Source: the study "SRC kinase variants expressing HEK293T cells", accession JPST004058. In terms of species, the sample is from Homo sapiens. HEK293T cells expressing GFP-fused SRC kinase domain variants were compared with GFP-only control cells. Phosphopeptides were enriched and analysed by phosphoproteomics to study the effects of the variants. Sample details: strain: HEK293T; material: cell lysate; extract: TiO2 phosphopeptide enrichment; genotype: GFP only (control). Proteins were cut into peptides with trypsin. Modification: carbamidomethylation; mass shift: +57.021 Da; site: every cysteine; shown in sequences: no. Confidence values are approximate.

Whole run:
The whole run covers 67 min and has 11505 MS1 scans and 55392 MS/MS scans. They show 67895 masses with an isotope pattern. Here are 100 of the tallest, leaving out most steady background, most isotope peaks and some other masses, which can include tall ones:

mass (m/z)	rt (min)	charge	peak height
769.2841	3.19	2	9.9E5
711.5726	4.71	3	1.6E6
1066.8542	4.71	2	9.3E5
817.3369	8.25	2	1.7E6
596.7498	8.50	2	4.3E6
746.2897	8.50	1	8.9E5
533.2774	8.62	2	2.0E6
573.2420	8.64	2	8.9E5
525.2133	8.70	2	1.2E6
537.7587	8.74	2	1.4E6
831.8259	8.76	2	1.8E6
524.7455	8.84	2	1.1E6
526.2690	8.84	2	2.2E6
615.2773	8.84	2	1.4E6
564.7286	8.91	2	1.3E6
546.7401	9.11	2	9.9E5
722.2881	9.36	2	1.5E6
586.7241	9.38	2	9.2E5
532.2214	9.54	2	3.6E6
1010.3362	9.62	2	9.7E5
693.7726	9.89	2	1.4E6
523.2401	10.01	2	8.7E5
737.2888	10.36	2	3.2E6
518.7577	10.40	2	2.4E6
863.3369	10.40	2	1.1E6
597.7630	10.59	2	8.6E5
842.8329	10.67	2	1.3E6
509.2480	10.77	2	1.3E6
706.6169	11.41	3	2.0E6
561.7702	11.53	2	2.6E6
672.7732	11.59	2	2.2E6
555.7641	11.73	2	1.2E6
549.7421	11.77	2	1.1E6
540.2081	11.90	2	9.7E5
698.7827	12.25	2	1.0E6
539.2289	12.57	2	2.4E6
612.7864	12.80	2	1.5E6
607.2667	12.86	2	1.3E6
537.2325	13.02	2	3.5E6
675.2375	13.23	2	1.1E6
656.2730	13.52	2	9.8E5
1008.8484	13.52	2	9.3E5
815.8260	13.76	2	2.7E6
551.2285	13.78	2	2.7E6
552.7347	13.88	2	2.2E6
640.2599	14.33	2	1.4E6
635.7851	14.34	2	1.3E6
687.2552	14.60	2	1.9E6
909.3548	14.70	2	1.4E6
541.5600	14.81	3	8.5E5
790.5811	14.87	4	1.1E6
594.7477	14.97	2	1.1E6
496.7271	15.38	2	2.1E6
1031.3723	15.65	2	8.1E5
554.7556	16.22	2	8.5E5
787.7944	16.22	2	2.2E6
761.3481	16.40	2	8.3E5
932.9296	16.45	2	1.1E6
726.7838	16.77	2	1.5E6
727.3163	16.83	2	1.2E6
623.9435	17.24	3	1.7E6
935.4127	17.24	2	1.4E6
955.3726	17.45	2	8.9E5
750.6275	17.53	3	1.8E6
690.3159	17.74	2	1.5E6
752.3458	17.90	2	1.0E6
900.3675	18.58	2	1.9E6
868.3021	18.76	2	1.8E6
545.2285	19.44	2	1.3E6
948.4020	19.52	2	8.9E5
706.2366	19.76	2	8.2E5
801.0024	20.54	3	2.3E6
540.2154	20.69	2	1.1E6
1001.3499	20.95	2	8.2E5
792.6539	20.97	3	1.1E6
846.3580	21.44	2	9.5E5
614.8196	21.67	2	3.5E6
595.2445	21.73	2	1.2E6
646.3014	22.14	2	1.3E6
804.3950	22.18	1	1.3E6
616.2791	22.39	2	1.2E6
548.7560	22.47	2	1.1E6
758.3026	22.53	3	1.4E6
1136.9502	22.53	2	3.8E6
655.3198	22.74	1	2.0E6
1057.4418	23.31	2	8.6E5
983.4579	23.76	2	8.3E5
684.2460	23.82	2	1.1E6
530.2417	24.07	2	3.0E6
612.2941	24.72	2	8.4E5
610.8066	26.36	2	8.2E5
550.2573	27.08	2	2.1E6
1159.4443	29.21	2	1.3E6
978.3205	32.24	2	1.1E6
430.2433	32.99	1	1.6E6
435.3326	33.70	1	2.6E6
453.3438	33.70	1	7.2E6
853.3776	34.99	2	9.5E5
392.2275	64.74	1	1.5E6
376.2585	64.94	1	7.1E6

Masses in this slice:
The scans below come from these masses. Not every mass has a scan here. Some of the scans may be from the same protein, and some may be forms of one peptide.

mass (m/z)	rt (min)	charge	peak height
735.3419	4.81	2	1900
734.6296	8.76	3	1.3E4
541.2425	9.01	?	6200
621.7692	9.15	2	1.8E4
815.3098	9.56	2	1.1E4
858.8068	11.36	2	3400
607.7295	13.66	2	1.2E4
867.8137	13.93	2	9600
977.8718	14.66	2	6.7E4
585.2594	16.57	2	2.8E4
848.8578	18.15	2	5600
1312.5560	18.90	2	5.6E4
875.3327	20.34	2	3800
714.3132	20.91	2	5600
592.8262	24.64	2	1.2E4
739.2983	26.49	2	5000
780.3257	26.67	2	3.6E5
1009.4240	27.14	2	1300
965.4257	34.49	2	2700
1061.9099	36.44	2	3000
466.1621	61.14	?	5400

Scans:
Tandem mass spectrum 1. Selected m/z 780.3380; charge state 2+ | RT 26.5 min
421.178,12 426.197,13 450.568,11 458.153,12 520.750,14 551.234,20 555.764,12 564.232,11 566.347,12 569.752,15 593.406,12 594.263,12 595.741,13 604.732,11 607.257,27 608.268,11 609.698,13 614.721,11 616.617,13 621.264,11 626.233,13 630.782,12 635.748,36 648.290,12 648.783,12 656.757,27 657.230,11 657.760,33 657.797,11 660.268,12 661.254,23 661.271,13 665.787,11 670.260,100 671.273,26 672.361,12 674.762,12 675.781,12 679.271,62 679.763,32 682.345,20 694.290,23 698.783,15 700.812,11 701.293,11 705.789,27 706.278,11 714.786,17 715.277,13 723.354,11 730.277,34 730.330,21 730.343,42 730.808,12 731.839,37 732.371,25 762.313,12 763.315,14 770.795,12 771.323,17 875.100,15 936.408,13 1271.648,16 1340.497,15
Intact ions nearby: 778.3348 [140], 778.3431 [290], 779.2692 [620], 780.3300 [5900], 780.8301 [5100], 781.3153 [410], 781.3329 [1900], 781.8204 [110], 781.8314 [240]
Assigned peaks: 607.257: y6, 694.290: y7 +S, 551.234: b4, 635.748: b11 2+, 679.271: b12 2+ +S, 714.786: b13 2+ +A, 763.315: y8-H2O, 715.277: y13-NH3 2+, 566.347: b5-H3PO4, 762.313: b6-NH3, 1340.497: b12-NH3, 670.260: b12-H2O 2+, 706.278: b13-NH3 2+, 771.323: prec-H2O 2+
First choice: LRNS(ph)LDSSDSDSAL (fairly high, 90%) or LRNSLDS(ph)SDSDSAL (very low, 5%)
The doubt is over which residue is modified.
Source protein: Uncharacterized protein C11orf96 (C11orf96, Q7Z7L8)

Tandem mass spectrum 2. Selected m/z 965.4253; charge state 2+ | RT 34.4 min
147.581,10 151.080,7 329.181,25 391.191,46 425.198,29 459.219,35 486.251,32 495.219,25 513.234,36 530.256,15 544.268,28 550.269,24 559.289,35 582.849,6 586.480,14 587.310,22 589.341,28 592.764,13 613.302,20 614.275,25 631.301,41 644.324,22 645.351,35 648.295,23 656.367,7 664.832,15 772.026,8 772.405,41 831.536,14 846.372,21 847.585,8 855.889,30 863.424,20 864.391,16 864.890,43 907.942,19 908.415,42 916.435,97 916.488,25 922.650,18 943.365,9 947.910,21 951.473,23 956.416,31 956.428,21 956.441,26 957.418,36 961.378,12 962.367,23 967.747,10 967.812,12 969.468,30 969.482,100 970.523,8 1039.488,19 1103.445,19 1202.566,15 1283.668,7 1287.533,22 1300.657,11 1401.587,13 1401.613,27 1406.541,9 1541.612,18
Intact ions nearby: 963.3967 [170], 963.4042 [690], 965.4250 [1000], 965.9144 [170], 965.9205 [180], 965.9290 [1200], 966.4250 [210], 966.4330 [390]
Assigned peaks: 391.191: y3 +SER, 587.310: y5 +PV, 644.324: y6 +G, 969.482: y9 +PPM, 864.890: y16 2+, 459.219: b5, 530.256: b6 +A, 631.301: b7 +T, 961.378: b9 +Y(ph)S, 951.473: y9-H2O, 1039.488: y10-NH3, 855.889: y16-H2O 2+, 513.234: b6-NH3, 613.302: b7-H2O, 614.275: b7-NH3, 943.365: b9-H2O, 916.435: prec-H3PO4 2+, 956.416: prec-H2O 2+, 329.181: int SGLA
First choice: SNSGLATY(ph)SPPMGPVSER (medium, 80%) or SNSGLATYS(ph)PPMGPVSER (very low, 10%) or something else (very low, 10%)
The doubt is over which residue is modified.
Source protein: Neurofibromin (NF1, P21359)

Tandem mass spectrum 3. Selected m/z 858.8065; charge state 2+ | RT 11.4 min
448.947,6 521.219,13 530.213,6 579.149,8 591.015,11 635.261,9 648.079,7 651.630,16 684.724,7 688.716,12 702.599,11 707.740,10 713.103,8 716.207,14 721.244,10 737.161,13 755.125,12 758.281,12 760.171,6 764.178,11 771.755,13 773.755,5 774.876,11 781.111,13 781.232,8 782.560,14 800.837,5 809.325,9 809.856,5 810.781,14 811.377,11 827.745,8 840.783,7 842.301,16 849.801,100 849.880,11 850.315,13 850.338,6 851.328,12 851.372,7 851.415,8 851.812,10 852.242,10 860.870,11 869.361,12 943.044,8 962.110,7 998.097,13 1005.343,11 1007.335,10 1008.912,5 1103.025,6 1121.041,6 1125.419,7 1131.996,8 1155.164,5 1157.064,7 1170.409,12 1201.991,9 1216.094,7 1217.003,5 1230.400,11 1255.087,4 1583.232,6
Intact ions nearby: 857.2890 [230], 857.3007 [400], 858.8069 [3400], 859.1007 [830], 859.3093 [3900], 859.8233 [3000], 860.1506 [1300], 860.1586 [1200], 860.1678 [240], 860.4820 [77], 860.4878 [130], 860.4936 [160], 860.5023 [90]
Assigned peaks: 521.219: y5, 635.261: y6 +N, 869.361: y8 +AY, 849.801: prec-H2O 2+
First choice: EHS(ph)PDSDAYNSGDDK (low, 55%) or something else (low, 45%)
Source protein: Zinc finger CCCH domain-containing protein 13 (ZC3H13, Q5T200), if the peptide is right

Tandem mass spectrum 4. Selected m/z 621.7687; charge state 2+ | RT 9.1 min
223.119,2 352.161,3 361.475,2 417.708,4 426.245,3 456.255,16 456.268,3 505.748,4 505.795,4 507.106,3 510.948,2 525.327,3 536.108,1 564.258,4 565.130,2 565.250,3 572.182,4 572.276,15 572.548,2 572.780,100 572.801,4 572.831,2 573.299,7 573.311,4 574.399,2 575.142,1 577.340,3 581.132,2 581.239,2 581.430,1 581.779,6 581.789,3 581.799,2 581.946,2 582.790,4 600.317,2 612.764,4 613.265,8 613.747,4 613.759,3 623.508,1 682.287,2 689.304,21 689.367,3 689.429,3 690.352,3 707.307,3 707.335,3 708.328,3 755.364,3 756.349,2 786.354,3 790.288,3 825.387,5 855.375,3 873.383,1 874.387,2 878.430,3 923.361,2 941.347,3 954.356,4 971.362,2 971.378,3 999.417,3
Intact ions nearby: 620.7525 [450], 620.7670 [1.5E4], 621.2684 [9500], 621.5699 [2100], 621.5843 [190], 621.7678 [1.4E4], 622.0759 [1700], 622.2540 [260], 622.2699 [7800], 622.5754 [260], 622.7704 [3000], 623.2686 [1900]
Assigned peaks: 456.255: y4, 923.361: y8, 971.362: b8, 825.387: y8-H3PO4, 689.304: b6-H3PO4, 786.354: b7-H3PO4, 873.383: b8-H3PO4, 572.780: prec-H3PO4 2+, 612.764: prec-H2O 2+, 613.265: prec-NH3 2+
First choice: YRNEGS(ph)PSPR (fairly high, 85%) or something else (very low, 15%)
Source protein: Zinc finger CCCH domain-containing protein 13 (ZC3H13, Q5T200)

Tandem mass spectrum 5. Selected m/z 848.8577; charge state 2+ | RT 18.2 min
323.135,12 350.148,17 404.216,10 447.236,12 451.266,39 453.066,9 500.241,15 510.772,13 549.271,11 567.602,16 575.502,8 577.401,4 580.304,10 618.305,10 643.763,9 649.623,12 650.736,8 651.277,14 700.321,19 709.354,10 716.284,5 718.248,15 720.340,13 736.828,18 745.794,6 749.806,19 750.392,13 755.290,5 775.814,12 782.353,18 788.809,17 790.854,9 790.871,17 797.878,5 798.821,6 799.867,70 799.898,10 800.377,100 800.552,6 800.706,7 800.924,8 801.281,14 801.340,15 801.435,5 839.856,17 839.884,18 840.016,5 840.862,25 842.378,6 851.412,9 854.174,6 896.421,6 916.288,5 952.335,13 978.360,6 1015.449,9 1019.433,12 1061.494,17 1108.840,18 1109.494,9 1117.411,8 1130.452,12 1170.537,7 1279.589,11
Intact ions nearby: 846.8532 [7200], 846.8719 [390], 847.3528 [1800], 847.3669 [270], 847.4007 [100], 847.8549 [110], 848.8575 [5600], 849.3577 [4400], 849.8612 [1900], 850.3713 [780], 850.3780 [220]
Assigned peaks: 404.216: y3 +EQK, 1117.411: y10, 451.266: b4, 580.304: b5 +E, 709.354: b6 +E, 775.814: b14 2+, 1019.433: y10-H3PO4, 799.867: prec-H3PO4 2+, 839.856: prec-H2O 2+
First choice: LSLHEEEGSSGS(ph)EQK (very low, 35%) or LSLHEEEGS(ph)SGSEQK (very low, 30%) or LSLHEEEGSS(ph)GSEQK (very low, 25%)
The doubt is over which residue is modified.
Source protein: Ankyrin-3 (ANK3, Q12955)

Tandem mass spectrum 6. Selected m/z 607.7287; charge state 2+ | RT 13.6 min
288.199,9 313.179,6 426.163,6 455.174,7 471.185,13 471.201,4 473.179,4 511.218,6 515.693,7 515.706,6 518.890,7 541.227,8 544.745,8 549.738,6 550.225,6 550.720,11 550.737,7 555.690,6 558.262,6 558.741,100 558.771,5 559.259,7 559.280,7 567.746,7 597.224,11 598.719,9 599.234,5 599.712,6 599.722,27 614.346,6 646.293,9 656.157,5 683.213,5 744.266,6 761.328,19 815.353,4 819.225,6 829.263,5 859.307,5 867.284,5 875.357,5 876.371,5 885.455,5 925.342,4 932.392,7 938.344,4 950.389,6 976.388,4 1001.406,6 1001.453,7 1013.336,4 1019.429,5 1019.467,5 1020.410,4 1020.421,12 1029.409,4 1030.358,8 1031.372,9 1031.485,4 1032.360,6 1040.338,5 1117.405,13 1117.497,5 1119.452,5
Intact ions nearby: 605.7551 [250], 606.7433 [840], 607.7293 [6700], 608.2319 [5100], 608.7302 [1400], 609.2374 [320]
Assigned peaks: 288.199: y2 +LR, 744.266: y5 +S(ph)CE, 859.307: y6 +D, 1030.358: y8 +GN, 515.693: y8 2+, 1117.405: y9 +S, 471.185: b5, 1040.338: b9, 559.259: y4-H2O, 646.293: y5-H3PO4, 761.328: y6-H3PO4, 875.357: y7-H3PO4, 932.392: y8-H3PO4, 1013.336: y8-NH3, 1019.429: y9-H3PO4, 829.263: b8-H3PO4, 558.741: prec-H3PO4 2+, 598.719: prec-H2O 2+
First choice: PSGNDS(ph)CELR (high, 99%)
Source protein: Dual specificity protein kinase TTK (TTK, P33981)

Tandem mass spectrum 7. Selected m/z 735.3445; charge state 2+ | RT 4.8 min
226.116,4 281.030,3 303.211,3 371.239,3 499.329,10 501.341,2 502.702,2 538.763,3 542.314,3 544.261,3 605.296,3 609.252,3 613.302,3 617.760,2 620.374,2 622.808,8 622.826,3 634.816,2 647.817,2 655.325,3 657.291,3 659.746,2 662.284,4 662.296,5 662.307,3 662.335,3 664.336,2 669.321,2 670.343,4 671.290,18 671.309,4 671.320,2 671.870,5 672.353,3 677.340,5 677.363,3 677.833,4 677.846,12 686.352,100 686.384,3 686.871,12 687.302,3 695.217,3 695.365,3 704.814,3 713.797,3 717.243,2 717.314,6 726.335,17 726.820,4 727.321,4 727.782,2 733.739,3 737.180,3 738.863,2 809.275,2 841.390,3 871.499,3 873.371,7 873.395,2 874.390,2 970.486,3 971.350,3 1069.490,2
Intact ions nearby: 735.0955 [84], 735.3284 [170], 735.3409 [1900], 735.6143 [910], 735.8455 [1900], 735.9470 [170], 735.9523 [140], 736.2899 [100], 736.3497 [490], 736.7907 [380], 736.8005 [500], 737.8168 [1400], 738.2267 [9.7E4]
Assigned peaks: 303.211: y2 +RK, 499.329: y4 +PV, 657.291: y11 2+, 717.314: b6, 971.350: b8 +SS(ph), 662.284: b11 2+ +PVR, 873.371: b8-H3PO4, 1069.490: b10-H3PO4, 613.302: b11-H3PO4 2+, 686.352: prec-H3PO4 2+, 726.335: prec-H2O 2+, 726.820: prec-NH3 2+, 727.321: prec-NH3 2+ M+1
First choice: RNTEESSS(ph)PVRK (medium, 70%) or RNTEESS(ph)SPVRK (very low, 15%)
The doubt is over which residue is modified.
Source protein: Zinc finger CCCH domain-containing protein 13 (ZC3H13, Q5T200)

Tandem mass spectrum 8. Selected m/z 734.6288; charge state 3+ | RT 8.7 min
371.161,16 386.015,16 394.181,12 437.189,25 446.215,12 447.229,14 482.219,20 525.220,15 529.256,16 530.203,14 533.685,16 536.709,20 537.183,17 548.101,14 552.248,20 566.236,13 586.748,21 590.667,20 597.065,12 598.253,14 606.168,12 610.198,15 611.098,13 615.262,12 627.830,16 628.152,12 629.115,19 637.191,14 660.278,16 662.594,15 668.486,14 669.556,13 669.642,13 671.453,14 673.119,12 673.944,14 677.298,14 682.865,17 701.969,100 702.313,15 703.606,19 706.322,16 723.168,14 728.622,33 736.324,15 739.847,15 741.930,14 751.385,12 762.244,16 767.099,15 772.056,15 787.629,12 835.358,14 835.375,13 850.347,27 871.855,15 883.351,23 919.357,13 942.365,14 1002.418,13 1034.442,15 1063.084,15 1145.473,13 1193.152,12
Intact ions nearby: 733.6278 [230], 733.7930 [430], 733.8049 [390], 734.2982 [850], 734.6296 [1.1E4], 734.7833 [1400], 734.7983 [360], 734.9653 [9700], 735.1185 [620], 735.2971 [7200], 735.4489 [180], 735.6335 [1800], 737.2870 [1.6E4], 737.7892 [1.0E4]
Assigned peaks: 447.229: y4, 677.298: y6 +DD, 883.351: y16 2+, 437.189: b3 +LRS(ph), 850.347: b7, 1145.473: b10 +SAH, 942.365: b16 2+, 919.357: b8-H2O, 701.969: prec-H3PO4 3+, 728.622: prec-H2O 3+
First choice: LRS(ph)PSNDSAHRS(ph)GDDQSGR (low, 45%) or LRS(ph)PSNDS(ph)AHRSGDDQSGR (very low, 30%) or LRS(ph)PSNDSAHRSGDDQS(ph)GR (very low, 5%) or something else (very low, 20%)
The doubt is over which residue is modified.
Source protein: Zinc finger CCCH domain-containing protein 13 (ZC3H13, Q5T200), if the peptide is right

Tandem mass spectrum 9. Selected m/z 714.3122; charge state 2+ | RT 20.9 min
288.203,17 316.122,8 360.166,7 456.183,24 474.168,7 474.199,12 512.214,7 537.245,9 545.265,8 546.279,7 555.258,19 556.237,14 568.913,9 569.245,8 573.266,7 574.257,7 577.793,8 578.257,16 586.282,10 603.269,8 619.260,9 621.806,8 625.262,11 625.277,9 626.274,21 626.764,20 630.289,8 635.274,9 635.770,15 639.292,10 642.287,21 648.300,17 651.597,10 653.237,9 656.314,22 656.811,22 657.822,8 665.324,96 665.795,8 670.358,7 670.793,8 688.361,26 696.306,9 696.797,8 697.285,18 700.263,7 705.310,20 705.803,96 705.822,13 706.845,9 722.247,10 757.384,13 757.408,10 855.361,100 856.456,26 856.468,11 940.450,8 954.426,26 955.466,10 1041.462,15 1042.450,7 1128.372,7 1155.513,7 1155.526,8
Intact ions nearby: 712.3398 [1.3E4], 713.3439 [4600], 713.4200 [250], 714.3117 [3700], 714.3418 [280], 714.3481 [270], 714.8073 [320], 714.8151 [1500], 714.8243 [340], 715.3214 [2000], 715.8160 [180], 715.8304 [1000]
Assigned peaks: 288.203: y2 +LR, 688.361: y6, 855.361: y7 +S(ph), 954.426: y8 +V, 1041.462: y9 +S, 1155.513: y10 +N, 578.257: y10 2+, 635.274: y11 2+ +N, 670.793: y12 2+ +A, 474.199: b5, 573.266: b6 +V, 670.358: y6-H2O, 757.384: y7-H3PO4, 856.456: y8-H3PO4, 569.245: y10-H2O 2+, 586.282: y11-H3PO4 2+, 626.274: y11-H2O 2+, 626.764: y11-NH3 2+, 621.806: y12-H3PO4 2+, 456.183: b5-H2O, 555.258: b6-H2O, 556.237: b6-NH3, 642.287: b7-H3PO4, 722.247: b7-H2O, 1042.450: b11-H3PO4, 1155.526: b12-H3PO4, 545.265: a6, 665.324: prec-H3PO4 2+, 705.310: prec-H2O 2+, 705.803: prec-NH3 2+
First choice: SANNSVS(ph)PSESLR (fairly high, 85%) or SANNSVSPSES(ph)LR (very low, 5%)
The doubt is over which residue is modified.
Source protein: Transducin-like enhancer protein 3 (TLE3, Q04726)

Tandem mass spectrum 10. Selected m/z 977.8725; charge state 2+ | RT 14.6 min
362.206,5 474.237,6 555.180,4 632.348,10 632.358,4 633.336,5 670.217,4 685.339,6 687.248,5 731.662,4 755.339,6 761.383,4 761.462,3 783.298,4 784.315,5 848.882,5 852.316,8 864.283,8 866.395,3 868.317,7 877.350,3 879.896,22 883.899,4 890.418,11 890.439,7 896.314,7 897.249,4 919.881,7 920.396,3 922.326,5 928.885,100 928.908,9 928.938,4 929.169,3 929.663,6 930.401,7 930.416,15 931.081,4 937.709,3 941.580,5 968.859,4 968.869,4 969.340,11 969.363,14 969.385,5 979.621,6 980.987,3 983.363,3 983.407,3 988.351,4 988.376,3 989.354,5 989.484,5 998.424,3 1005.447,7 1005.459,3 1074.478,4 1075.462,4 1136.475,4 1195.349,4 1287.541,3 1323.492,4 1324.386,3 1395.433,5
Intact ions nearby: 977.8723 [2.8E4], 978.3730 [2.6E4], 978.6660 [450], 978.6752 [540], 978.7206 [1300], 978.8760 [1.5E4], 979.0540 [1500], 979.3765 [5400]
Assigned peaks: 362.206: y3 +QSK, 632.348: y6 +AAQ, 761.383: y7 +E, 890.418: y8 +E, 1005.447: y9 +D, 555.180: b5, 670.217: b6 +D, 783.298: b7 +I, 1074.478: y10-H3PO4, 852.316: b8-H3PO4, 896.314: b16-NH3 2+, 928.885: prec-H3PO4 2+, 968.869: prec-H2O 2+, 969.363: prec-NH3 2+
First choice: S(ph)KGDSDIS(ph)DEEAAQQSK (low, 60%) or SKGDS(ph)DIS(ph)DEEAAQQSK (very low, 35%)
The doubt is over which residue is modified.
Source protein: Zinc finger CCCH domain-containing protein 13 (ZC3H13, Q5T200)

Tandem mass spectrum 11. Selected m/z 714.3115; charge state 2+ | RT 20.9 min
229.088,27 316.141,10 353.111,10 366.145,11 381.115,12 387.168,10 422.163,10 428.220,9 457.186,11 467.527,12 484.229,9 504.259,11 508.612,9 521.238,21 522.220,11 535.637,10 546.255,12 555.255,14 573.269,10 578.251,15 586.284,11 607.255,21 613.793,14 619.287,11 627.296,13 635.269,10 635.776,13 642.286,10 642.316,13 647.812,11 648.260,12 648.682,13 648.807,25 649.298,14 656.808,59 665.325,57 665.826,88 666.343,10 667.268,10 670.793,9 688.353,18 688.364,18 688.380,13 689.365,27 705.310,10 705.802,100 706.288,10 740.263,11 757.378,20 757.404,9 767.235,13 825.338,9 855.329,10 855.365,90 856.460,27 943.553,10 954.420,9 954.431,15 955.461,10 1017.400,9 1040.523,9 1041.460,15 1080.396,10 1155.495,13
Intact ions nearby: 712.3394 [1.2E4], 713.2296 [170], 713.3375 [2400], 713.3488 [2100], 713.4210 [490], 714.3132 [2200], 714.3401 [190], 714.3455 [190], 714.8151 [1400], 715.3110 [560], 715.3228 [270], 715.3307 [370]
Same precursor as scan 9 and at about the same time. Shared peaks include that scan's y6, y7, y8, y9, y10, y10 2+, y11 2+ and y12 2+.
Assigned peaks: 688.364: y6, 855.365: y7 +S(ph), 954.431: y8 +V, 1041.460: y9 +S, 521.238: y9 2+, 1155.495: y10 +N, 578.251: y10 2+, 635.269: y11 2+ +N, 670.793: y12 2+ +A, 387.168: b4, 573.269: b6 +SV, 740.263: b7 +S(ph), 757.378: y7-H3PO4, 856.460: y8-H3PO4, 586.284: y11-H3PO4 2+, 555.255: b6-H2O, 642.286: b7-H3PO4, 665.325: prec-H3PO4 2+, 705.310: prec-H2O 2+, 705.802: prec-NH3 2+, 635.776: y11 2+ M+1, 665.826: prec-H3PO4 2+ M+1
First choice: SANNSVS(ph)PSESLR (high, 98%)
Source protein: Transducin-like enhancer protein 3 (TLE3, Q04726)

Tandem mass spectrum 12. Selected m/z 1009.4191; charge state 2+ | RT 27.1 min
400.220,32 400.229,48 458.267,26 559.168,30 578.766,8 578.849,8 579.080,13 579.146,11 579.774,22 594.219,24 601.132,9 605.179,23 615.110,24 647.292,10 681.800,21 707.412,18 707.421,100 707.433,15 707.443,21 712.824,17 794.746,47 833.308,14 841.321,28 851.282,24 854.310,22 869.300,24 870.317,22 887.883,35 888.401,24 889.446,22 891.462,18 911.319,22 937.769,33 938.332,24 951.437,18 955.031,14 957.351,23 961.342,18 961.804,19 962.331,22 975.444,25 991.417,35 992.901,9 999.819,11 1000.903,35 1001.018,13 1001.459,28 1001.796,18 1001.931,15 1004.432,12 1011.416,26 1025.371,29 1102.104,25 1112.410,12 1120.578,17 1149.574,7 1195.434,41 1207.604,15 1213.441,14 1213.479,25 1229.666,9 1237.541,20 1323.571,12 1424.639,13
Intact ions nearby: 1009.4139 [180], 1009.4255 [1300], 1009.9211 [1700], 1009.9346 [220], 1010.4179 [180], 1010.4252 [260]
Assigned peaks: 400.229: y3 +QPR, 707.421: y6 +PPL, 1424.639: y13, 712.824: y13 2+, 938.332: b9-H2O, 1025.371: b10-H2O, 1112.410: b11-H2O, 1213.441: b12-H3PO4, 1000.903: prec-NH3 2+
First choice: EDFDSTSSSSST(ph)PPLQPR (low, 40%) or EDFDSTSSSSS(ph)TPPLQPR (very low, 25%) or EDFDSTSSSS(ph)STPPLQPR (very low, 10%) or something else (very low, 25%)
The doubt is over which residue is modified.
Source protein: Cullin-4B (CUL4B, Q13620), if the peptide is right

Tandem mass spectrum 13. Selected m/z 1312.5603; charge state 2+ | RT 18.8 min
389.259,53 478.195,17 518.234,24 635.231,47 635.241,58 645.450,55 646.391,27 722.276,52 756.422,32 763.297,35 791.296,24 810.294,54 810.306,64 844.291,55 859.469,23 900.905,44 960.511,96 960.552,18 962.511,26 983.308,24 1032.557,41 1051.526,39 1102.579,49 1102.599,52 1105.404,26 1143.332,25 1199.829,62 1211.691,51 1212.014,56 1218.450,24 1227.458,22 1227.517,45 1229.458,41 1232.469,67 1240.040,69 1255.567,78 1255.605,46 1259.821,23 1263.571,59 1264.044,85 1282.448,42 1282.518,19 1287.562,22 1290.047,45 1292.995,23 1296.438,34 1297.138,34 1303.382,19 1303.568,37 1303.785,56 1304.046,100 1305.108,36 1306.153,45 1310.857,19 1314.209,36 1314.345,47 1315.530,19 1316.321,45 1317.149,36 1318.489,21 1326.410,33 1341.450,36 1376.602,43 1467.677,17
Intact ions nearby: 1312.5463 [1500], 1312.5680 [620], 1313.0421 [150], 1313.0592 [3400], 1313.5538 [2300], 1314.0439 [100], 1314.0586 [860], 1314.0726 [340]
Assigned peaks: 859.469: y7, 960.511: y8 +T, 1102.579: y10 +AA, 1467.677: y13 +S(ph)PT, 635.231: b6, 722.276: b7 +S, 791.296: b8-H2O, 1263.571: prec-H3PO4 2+, 1303.568: prec-H2O 2+, 1304.046: prec-NH3 2+
First choice: MAEESSSSSSSSS(ph)PTAATSQQQQLK (low, 60%) or MAEESSSSSSSSSPT(ph)AATSQQQQLK (very low, 10%) or MAEESSSSSSSS(ph)SPTAATSQQQQLK (very low, 5%) or something else (very low, 25%)
The doubt is over which residue is modified.
Source protein: Cullin-4B (CUL4B, Q13620), if the peptide is right

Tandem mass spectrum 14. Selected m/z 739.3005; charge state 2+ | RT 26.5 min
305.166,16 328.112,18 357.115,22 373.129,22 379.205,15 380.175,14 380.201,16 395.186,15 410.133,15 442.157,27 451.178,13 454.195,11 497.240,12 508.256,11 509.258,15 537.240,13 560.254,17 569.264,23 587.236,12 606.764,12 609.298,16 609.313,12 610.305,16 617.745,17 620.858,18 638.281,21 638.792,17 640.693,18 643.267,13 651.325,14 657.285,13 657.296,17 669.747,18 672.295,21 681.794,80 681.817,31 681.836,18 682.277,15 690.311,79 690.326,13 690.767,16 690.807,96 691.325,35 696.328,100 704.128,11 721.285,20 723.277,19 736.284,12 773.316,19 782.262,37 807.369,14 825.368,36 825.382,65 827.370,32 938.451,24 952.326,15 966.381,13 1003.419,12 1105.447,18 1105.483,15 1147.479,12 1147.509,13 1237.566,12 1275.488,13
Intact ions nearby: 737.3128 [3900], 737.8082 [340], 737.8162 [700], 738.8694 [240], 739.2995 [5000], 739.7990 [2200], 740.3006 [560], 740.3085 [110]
Assigned peaks: 379.205: y3 +GFR, 508.256: y4 +E, 609.298: y5 +T, 696.328: y6 +S, 825.368: y7 +E, 938.451: y8 +L, 1105.447: y9 +S(ph), 617.745: y10 2+ +E, 682.277: y11 2+ +E, 373.129: b3 +NEE, 782.262: b6 +S(ph)LE, 305.166: y2-NH3, 807.369: y7-H2O, 442.157: b4-H3PO4, 952.326: b8-H2O, 690.311: prec-H3PO4 2+, 690.807: prec-H3PO4 2+ M+1
First choice: NEES(ph)LESTEGFR (high, 99%)
Source protein: Calcineurin-binding protein cabin-1 (CABIN1, Q9Y6J0)

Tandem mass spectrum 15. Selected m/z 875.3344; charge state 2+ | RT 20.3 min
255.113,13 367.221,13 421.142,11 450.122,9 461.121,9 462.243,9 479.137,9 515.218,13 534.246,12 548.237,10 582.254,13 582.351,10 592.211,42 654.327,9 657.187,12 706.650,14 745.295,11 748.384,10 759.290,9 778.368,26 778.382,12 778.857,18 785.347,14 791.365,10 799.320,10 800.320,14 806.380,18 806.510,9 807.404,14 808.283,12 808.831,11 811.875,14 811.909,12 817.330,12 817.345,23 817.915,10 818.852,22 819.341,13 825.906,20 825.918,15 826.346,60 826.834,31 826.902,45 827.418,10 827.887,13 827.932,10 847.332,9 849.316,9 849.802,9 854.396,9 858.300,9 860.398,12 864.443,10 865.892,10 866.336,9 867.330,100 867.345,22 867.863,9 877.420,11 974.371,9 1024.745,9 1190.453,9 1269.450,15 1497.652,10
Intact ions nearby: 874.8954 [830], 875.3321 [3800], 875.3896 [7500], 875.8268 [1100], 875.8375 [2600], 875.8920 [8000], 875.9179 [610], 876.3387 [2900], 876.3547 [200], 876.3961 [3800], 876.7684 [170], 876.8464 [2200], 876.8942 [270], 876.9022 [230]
Assigned peaks: 806.380: y7, 1269.450: b11, 759.290: b7-H2O, 826.346: prec-H3PO4 2+, 866.336: prec-H2O 2+
First choice: GHSS(ph)LTNS(ph)PLDSSCK (very low, 30%) or GHS(ph)SLTNS(ph)PLDSSCK (very low, 10%) or GHSSLT(ph)NS(ph)PLDSSCK (very low, 10%) or GHSS(ph)LT(ph)NSPLDSSCK (very low, 5%) or something else (low, 45%)
The doubt is over which residue is modified.
Source protein: Nuclear receptor coactivator 3 (NCOA3, Q9Y6Q9), if the peptide is right

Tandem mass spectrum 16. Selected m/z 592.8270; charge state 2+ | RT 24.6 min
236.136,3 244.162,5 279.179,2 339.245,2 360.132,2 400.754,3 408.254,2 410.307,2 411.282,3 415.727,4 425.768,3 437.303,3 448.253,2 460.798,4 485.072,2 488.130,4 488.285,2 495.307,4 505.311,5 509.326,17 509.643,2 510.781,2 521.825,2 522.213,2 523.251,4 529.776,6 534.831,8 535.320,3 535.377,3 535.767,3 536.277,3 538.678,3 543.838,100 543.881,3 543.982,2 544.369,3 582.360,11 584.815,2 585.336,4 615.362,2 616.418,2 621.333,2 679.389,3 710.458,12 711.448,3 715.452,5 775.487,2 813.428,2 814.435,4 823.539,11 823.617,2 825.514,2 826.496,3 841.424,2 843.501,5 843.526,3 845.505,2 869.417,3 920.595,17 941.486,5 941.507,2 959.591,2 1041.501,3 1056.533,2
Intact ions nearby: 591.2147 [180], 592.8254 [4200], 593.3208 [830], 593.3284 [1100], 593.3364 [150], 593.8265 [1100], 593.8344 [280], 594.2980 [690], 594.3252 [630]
Assigned peaks: 244.162: y2 +PK, 582.360: y5 +PIQ, 710.458: y6 +K, 823.539: y7 +L, 920.595: y8 +P, 460.798: y8 2+, 509.326: y9 2+ +P, 813.428: b7, 941.486: b8 +Q, 505.311: b5-H3PO4, 715.452: b7-H3PO4, 843.501: b8-H3PO4, 543.838: prec-H3PO4 2+
First choice: S(ph)PPLKPIQPK (high, 99%)
Source protein: Zinc finger protein 608 (ZNF608, Q9ULD9)

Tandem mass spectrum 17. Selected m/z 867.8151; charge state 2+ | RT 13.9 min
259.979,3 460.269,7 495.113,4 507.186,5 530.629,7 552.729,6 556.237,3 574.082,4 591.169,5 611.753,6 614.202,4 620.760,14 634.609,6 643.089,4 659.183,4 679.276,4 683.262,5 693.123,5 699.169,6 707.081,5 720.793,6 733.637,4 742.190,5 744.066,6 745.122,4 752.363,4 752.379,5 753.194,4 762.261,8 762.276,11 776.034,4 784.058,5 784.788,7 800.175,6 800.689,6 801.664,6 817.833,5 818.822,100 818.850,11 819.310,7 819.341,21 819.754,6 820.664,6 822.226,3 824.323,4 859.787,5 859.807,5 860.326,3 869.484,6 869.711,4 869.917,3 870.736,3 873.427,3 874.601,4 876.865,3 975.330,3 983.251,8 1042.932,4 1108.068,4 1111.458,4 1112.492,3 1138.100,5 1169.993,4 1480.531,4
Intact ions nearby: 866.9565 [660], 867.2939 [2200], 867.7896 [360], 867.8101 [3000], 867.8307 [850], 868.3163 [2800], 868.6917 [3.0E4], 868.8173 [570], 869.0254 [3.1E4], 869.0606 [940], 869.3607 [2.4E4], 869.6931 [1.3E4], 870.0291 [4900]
Assigned peaks: no assignments
First choice: none found

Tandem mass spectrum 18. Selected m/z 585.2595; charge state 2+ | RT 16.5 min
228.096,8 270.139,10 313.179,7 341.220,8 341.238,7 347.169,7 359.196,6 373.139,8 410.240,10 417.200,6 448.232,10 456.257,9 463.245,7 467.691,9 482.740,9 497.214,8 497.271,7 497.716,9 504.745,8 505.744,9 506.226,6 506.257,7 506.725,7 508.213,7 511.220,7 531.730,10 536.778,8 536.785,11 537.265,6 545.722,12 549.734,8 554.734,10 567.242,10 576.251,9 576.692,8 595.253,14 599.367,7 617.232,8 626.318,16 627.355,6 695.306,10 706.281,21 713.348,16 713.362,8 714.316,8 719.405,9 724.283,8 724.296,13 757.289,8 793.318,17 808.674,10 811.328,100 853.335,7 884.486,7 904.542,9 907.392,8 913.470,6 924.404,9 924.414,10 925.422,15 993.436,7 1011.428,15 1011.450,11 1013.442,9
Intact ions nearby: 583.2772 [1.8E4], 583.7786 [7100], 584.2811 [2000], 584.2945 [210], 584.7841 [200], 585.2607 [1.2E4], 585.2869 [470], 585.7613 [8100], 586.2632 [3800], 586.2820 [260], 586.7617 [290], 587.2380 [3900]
Assigned peaks: 341.220: y3 +PPK, 508.213: y4 +S(ph), 595.253: y5 +S, 724.296: y6 +E, 811.328: y7 +S, 924.404: y8 +L, 1011.450: y9 +S, 506.226: y9 2+, 549.734: y10 2+ +S, 359.196: b4, 410.240: y4-H3PO4, 497.271: y5-H3PO4, 626.318: y6-H3PO4, 706.281: y6-H2O, 713.348: y7-H3PO4, 793.318: y7-H2O, 907.392: y8-NH3, 913.470: y9-H3PO4, 993.436: y9-H2O, 497.214: y9-H2O 2+, 497.716: y9-NH3 2+, 228.096: b3-H2O, 925.422: b10-H3PO4, 576.251: prec-H2O 2+, 417.200: int SLSE, 506.725: y9 2+ M+1
First choice: ASSLSESS(ph)PPK (high, 98%)
Source protein: LIM domain and actin-binding protein 1 (LIMA1, Q9UHB6)

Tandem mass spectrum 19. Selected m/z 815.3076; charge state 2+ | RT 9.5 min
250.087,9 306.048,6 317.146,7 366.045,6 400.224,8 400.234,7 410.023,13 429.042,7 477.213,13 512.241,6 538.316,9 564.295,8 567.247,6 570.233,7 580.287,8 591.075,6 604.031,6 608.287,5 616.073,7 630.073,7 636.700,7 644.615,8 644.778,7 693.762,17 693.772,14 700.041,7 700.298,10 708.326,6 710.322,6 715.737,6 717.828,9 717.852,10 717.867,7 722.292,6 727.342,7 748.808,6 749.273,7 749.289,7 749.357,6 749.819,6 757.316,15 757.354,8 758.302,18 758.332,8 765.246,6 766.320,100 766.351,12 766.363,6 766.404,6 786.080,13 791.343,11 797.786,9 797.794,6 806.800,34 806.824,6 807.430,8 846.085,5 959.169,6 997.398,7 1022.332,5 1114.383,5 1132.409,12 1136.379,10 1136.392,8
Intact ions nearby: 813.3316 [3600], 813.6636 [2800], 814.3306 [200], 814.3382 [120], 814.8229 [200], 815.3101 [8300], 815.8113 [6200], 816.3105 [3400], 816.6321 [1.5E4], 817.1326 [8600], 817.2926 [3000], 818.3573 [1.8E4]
Assigned peaks: 400.234: y3 +PQR, 1022.332: y8, 1136.379: y9 +N, 693.762: y11 2+ +HL, 608.287: b5, 644.778: y11-H3PO4 2+, 749.273: y12-NH3 2+, 477.213: b4-NH3, 791.343: b7-H2O, 1132.409: b10-H3PO4, 580.287: a5, 766.320: prec-H3PO4 2+, 806.800: prec-NH3 2+
First choice: DQHLNNSS(ph)SS(ph)PQR (very low, 30%) or DQHLNNS(ph)SSS(ph)PQR (very low, 25%) or DQHLNNSSS(ph)S(ph)PQR (very low, 20%) or something else (very low, 25%)
The doubt is over which residue is modified.
Source protein: Pericentriolar material 1 protein (PCM1, Q15154), if the peptide is right

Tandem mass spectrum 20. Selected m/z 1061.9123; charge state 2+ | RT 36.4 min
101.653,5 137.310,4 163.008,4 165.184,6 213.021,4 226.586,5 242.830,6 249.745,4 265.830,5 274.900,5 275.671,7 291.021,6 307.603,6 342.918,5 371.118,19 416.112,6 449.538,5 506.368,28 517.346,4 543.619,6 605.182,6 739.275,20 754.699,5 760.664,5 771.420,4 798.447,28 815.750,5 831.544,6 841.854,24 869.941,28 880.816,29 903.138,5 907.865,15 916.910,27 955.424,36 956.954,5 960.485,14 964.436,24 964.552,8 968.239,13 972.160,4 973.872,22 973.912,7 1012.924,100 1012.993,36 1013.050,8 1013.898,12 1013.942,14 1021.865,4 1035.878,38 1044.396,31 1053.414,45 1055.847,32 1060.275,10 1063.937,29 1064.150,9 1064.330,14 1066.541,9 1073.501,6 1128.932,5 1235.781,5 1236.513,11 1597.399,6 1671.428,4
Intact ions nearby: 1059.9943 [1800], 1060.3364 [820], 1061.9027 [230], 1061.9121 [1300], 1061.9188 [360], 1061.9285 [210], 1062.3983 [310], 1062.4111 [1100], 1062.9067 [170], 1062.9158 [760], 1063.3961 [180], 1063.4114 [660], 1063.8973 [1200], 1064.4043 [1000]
Assigned peaks: no assignments
First choice: no confident match

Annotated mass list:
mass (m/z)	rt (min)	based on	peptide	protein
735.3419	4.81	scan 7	RNTEESSS(ph)PVRK (site uncertain)	ZC3H13
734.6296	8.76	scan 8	LRS(ph)PSNDSAHRS(ph)GDDQSGR (only a guess)	ZC3H13, if the peptide is right
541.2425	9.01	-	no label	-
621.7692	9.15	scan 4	YRNEGS(ph)PSPR	ZC3H13
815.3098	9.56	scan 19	DQHLNNSS(ph)SS(ph)PQR (only a guess)	PCM1, if the peptide is right
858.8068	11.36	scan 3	EHS(ph)PDSDAYNSGDDK (uncertain)	ZC3H13, if the peptide is right
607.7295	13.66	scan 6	PSGNDS(ph)CELR	TTK
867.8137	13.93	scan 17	no label	-
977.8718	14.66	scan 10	S(ph)KGDSDIS(ph)DEEAAQQSK (site uncertain)	ZC3H13
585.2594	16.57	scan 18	ASSLSESS(ph)PPK	LIMA1
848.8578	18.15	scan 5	LSLHEEEGSSGS(ph)EQK (site uncertain)	ANK3
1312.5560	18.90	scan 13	MAEESSSSSSSSS(ph)PTAATSQQQQLK (uncertain)	CUL4B, if the peptide is right
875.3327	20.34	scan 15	GHSS(ph)LTNS(ph)PLDSSCK (only a guess)	NCOA3, if the peptide is right
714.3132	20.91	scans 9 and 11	SANNSVS(ph)PSESLR	TLE3
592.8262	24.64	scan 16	S(ph)PPLKPIQPK	ZNF608
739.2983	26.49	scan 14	NEES(ph)LESTEGFR	CABIN1
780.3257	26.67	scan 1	LRNS(ph)LDSSDSDSAL (site uncertain)	C11orf96
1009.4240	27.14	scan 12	EDFDSTSSSSST(ph)PPLQPR (only a guess)	CUL4B, if the peptide is right
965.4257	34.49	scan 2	SNSGLATY(ph)SPPMGPVSER (site uncertain)	NF1
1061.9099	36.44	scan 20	no label	-
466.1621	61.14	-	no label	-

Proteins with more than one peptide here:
- Scans 4, 7 and 10: 3 peptides of Zinc finger CCCH domain-containing protein 13 (ZC3H13, Q5T200). These scans cover residues 103-114, 826-835 and 1010-1026 of its 1668 residues. Scans 3 and 8 may belong here too.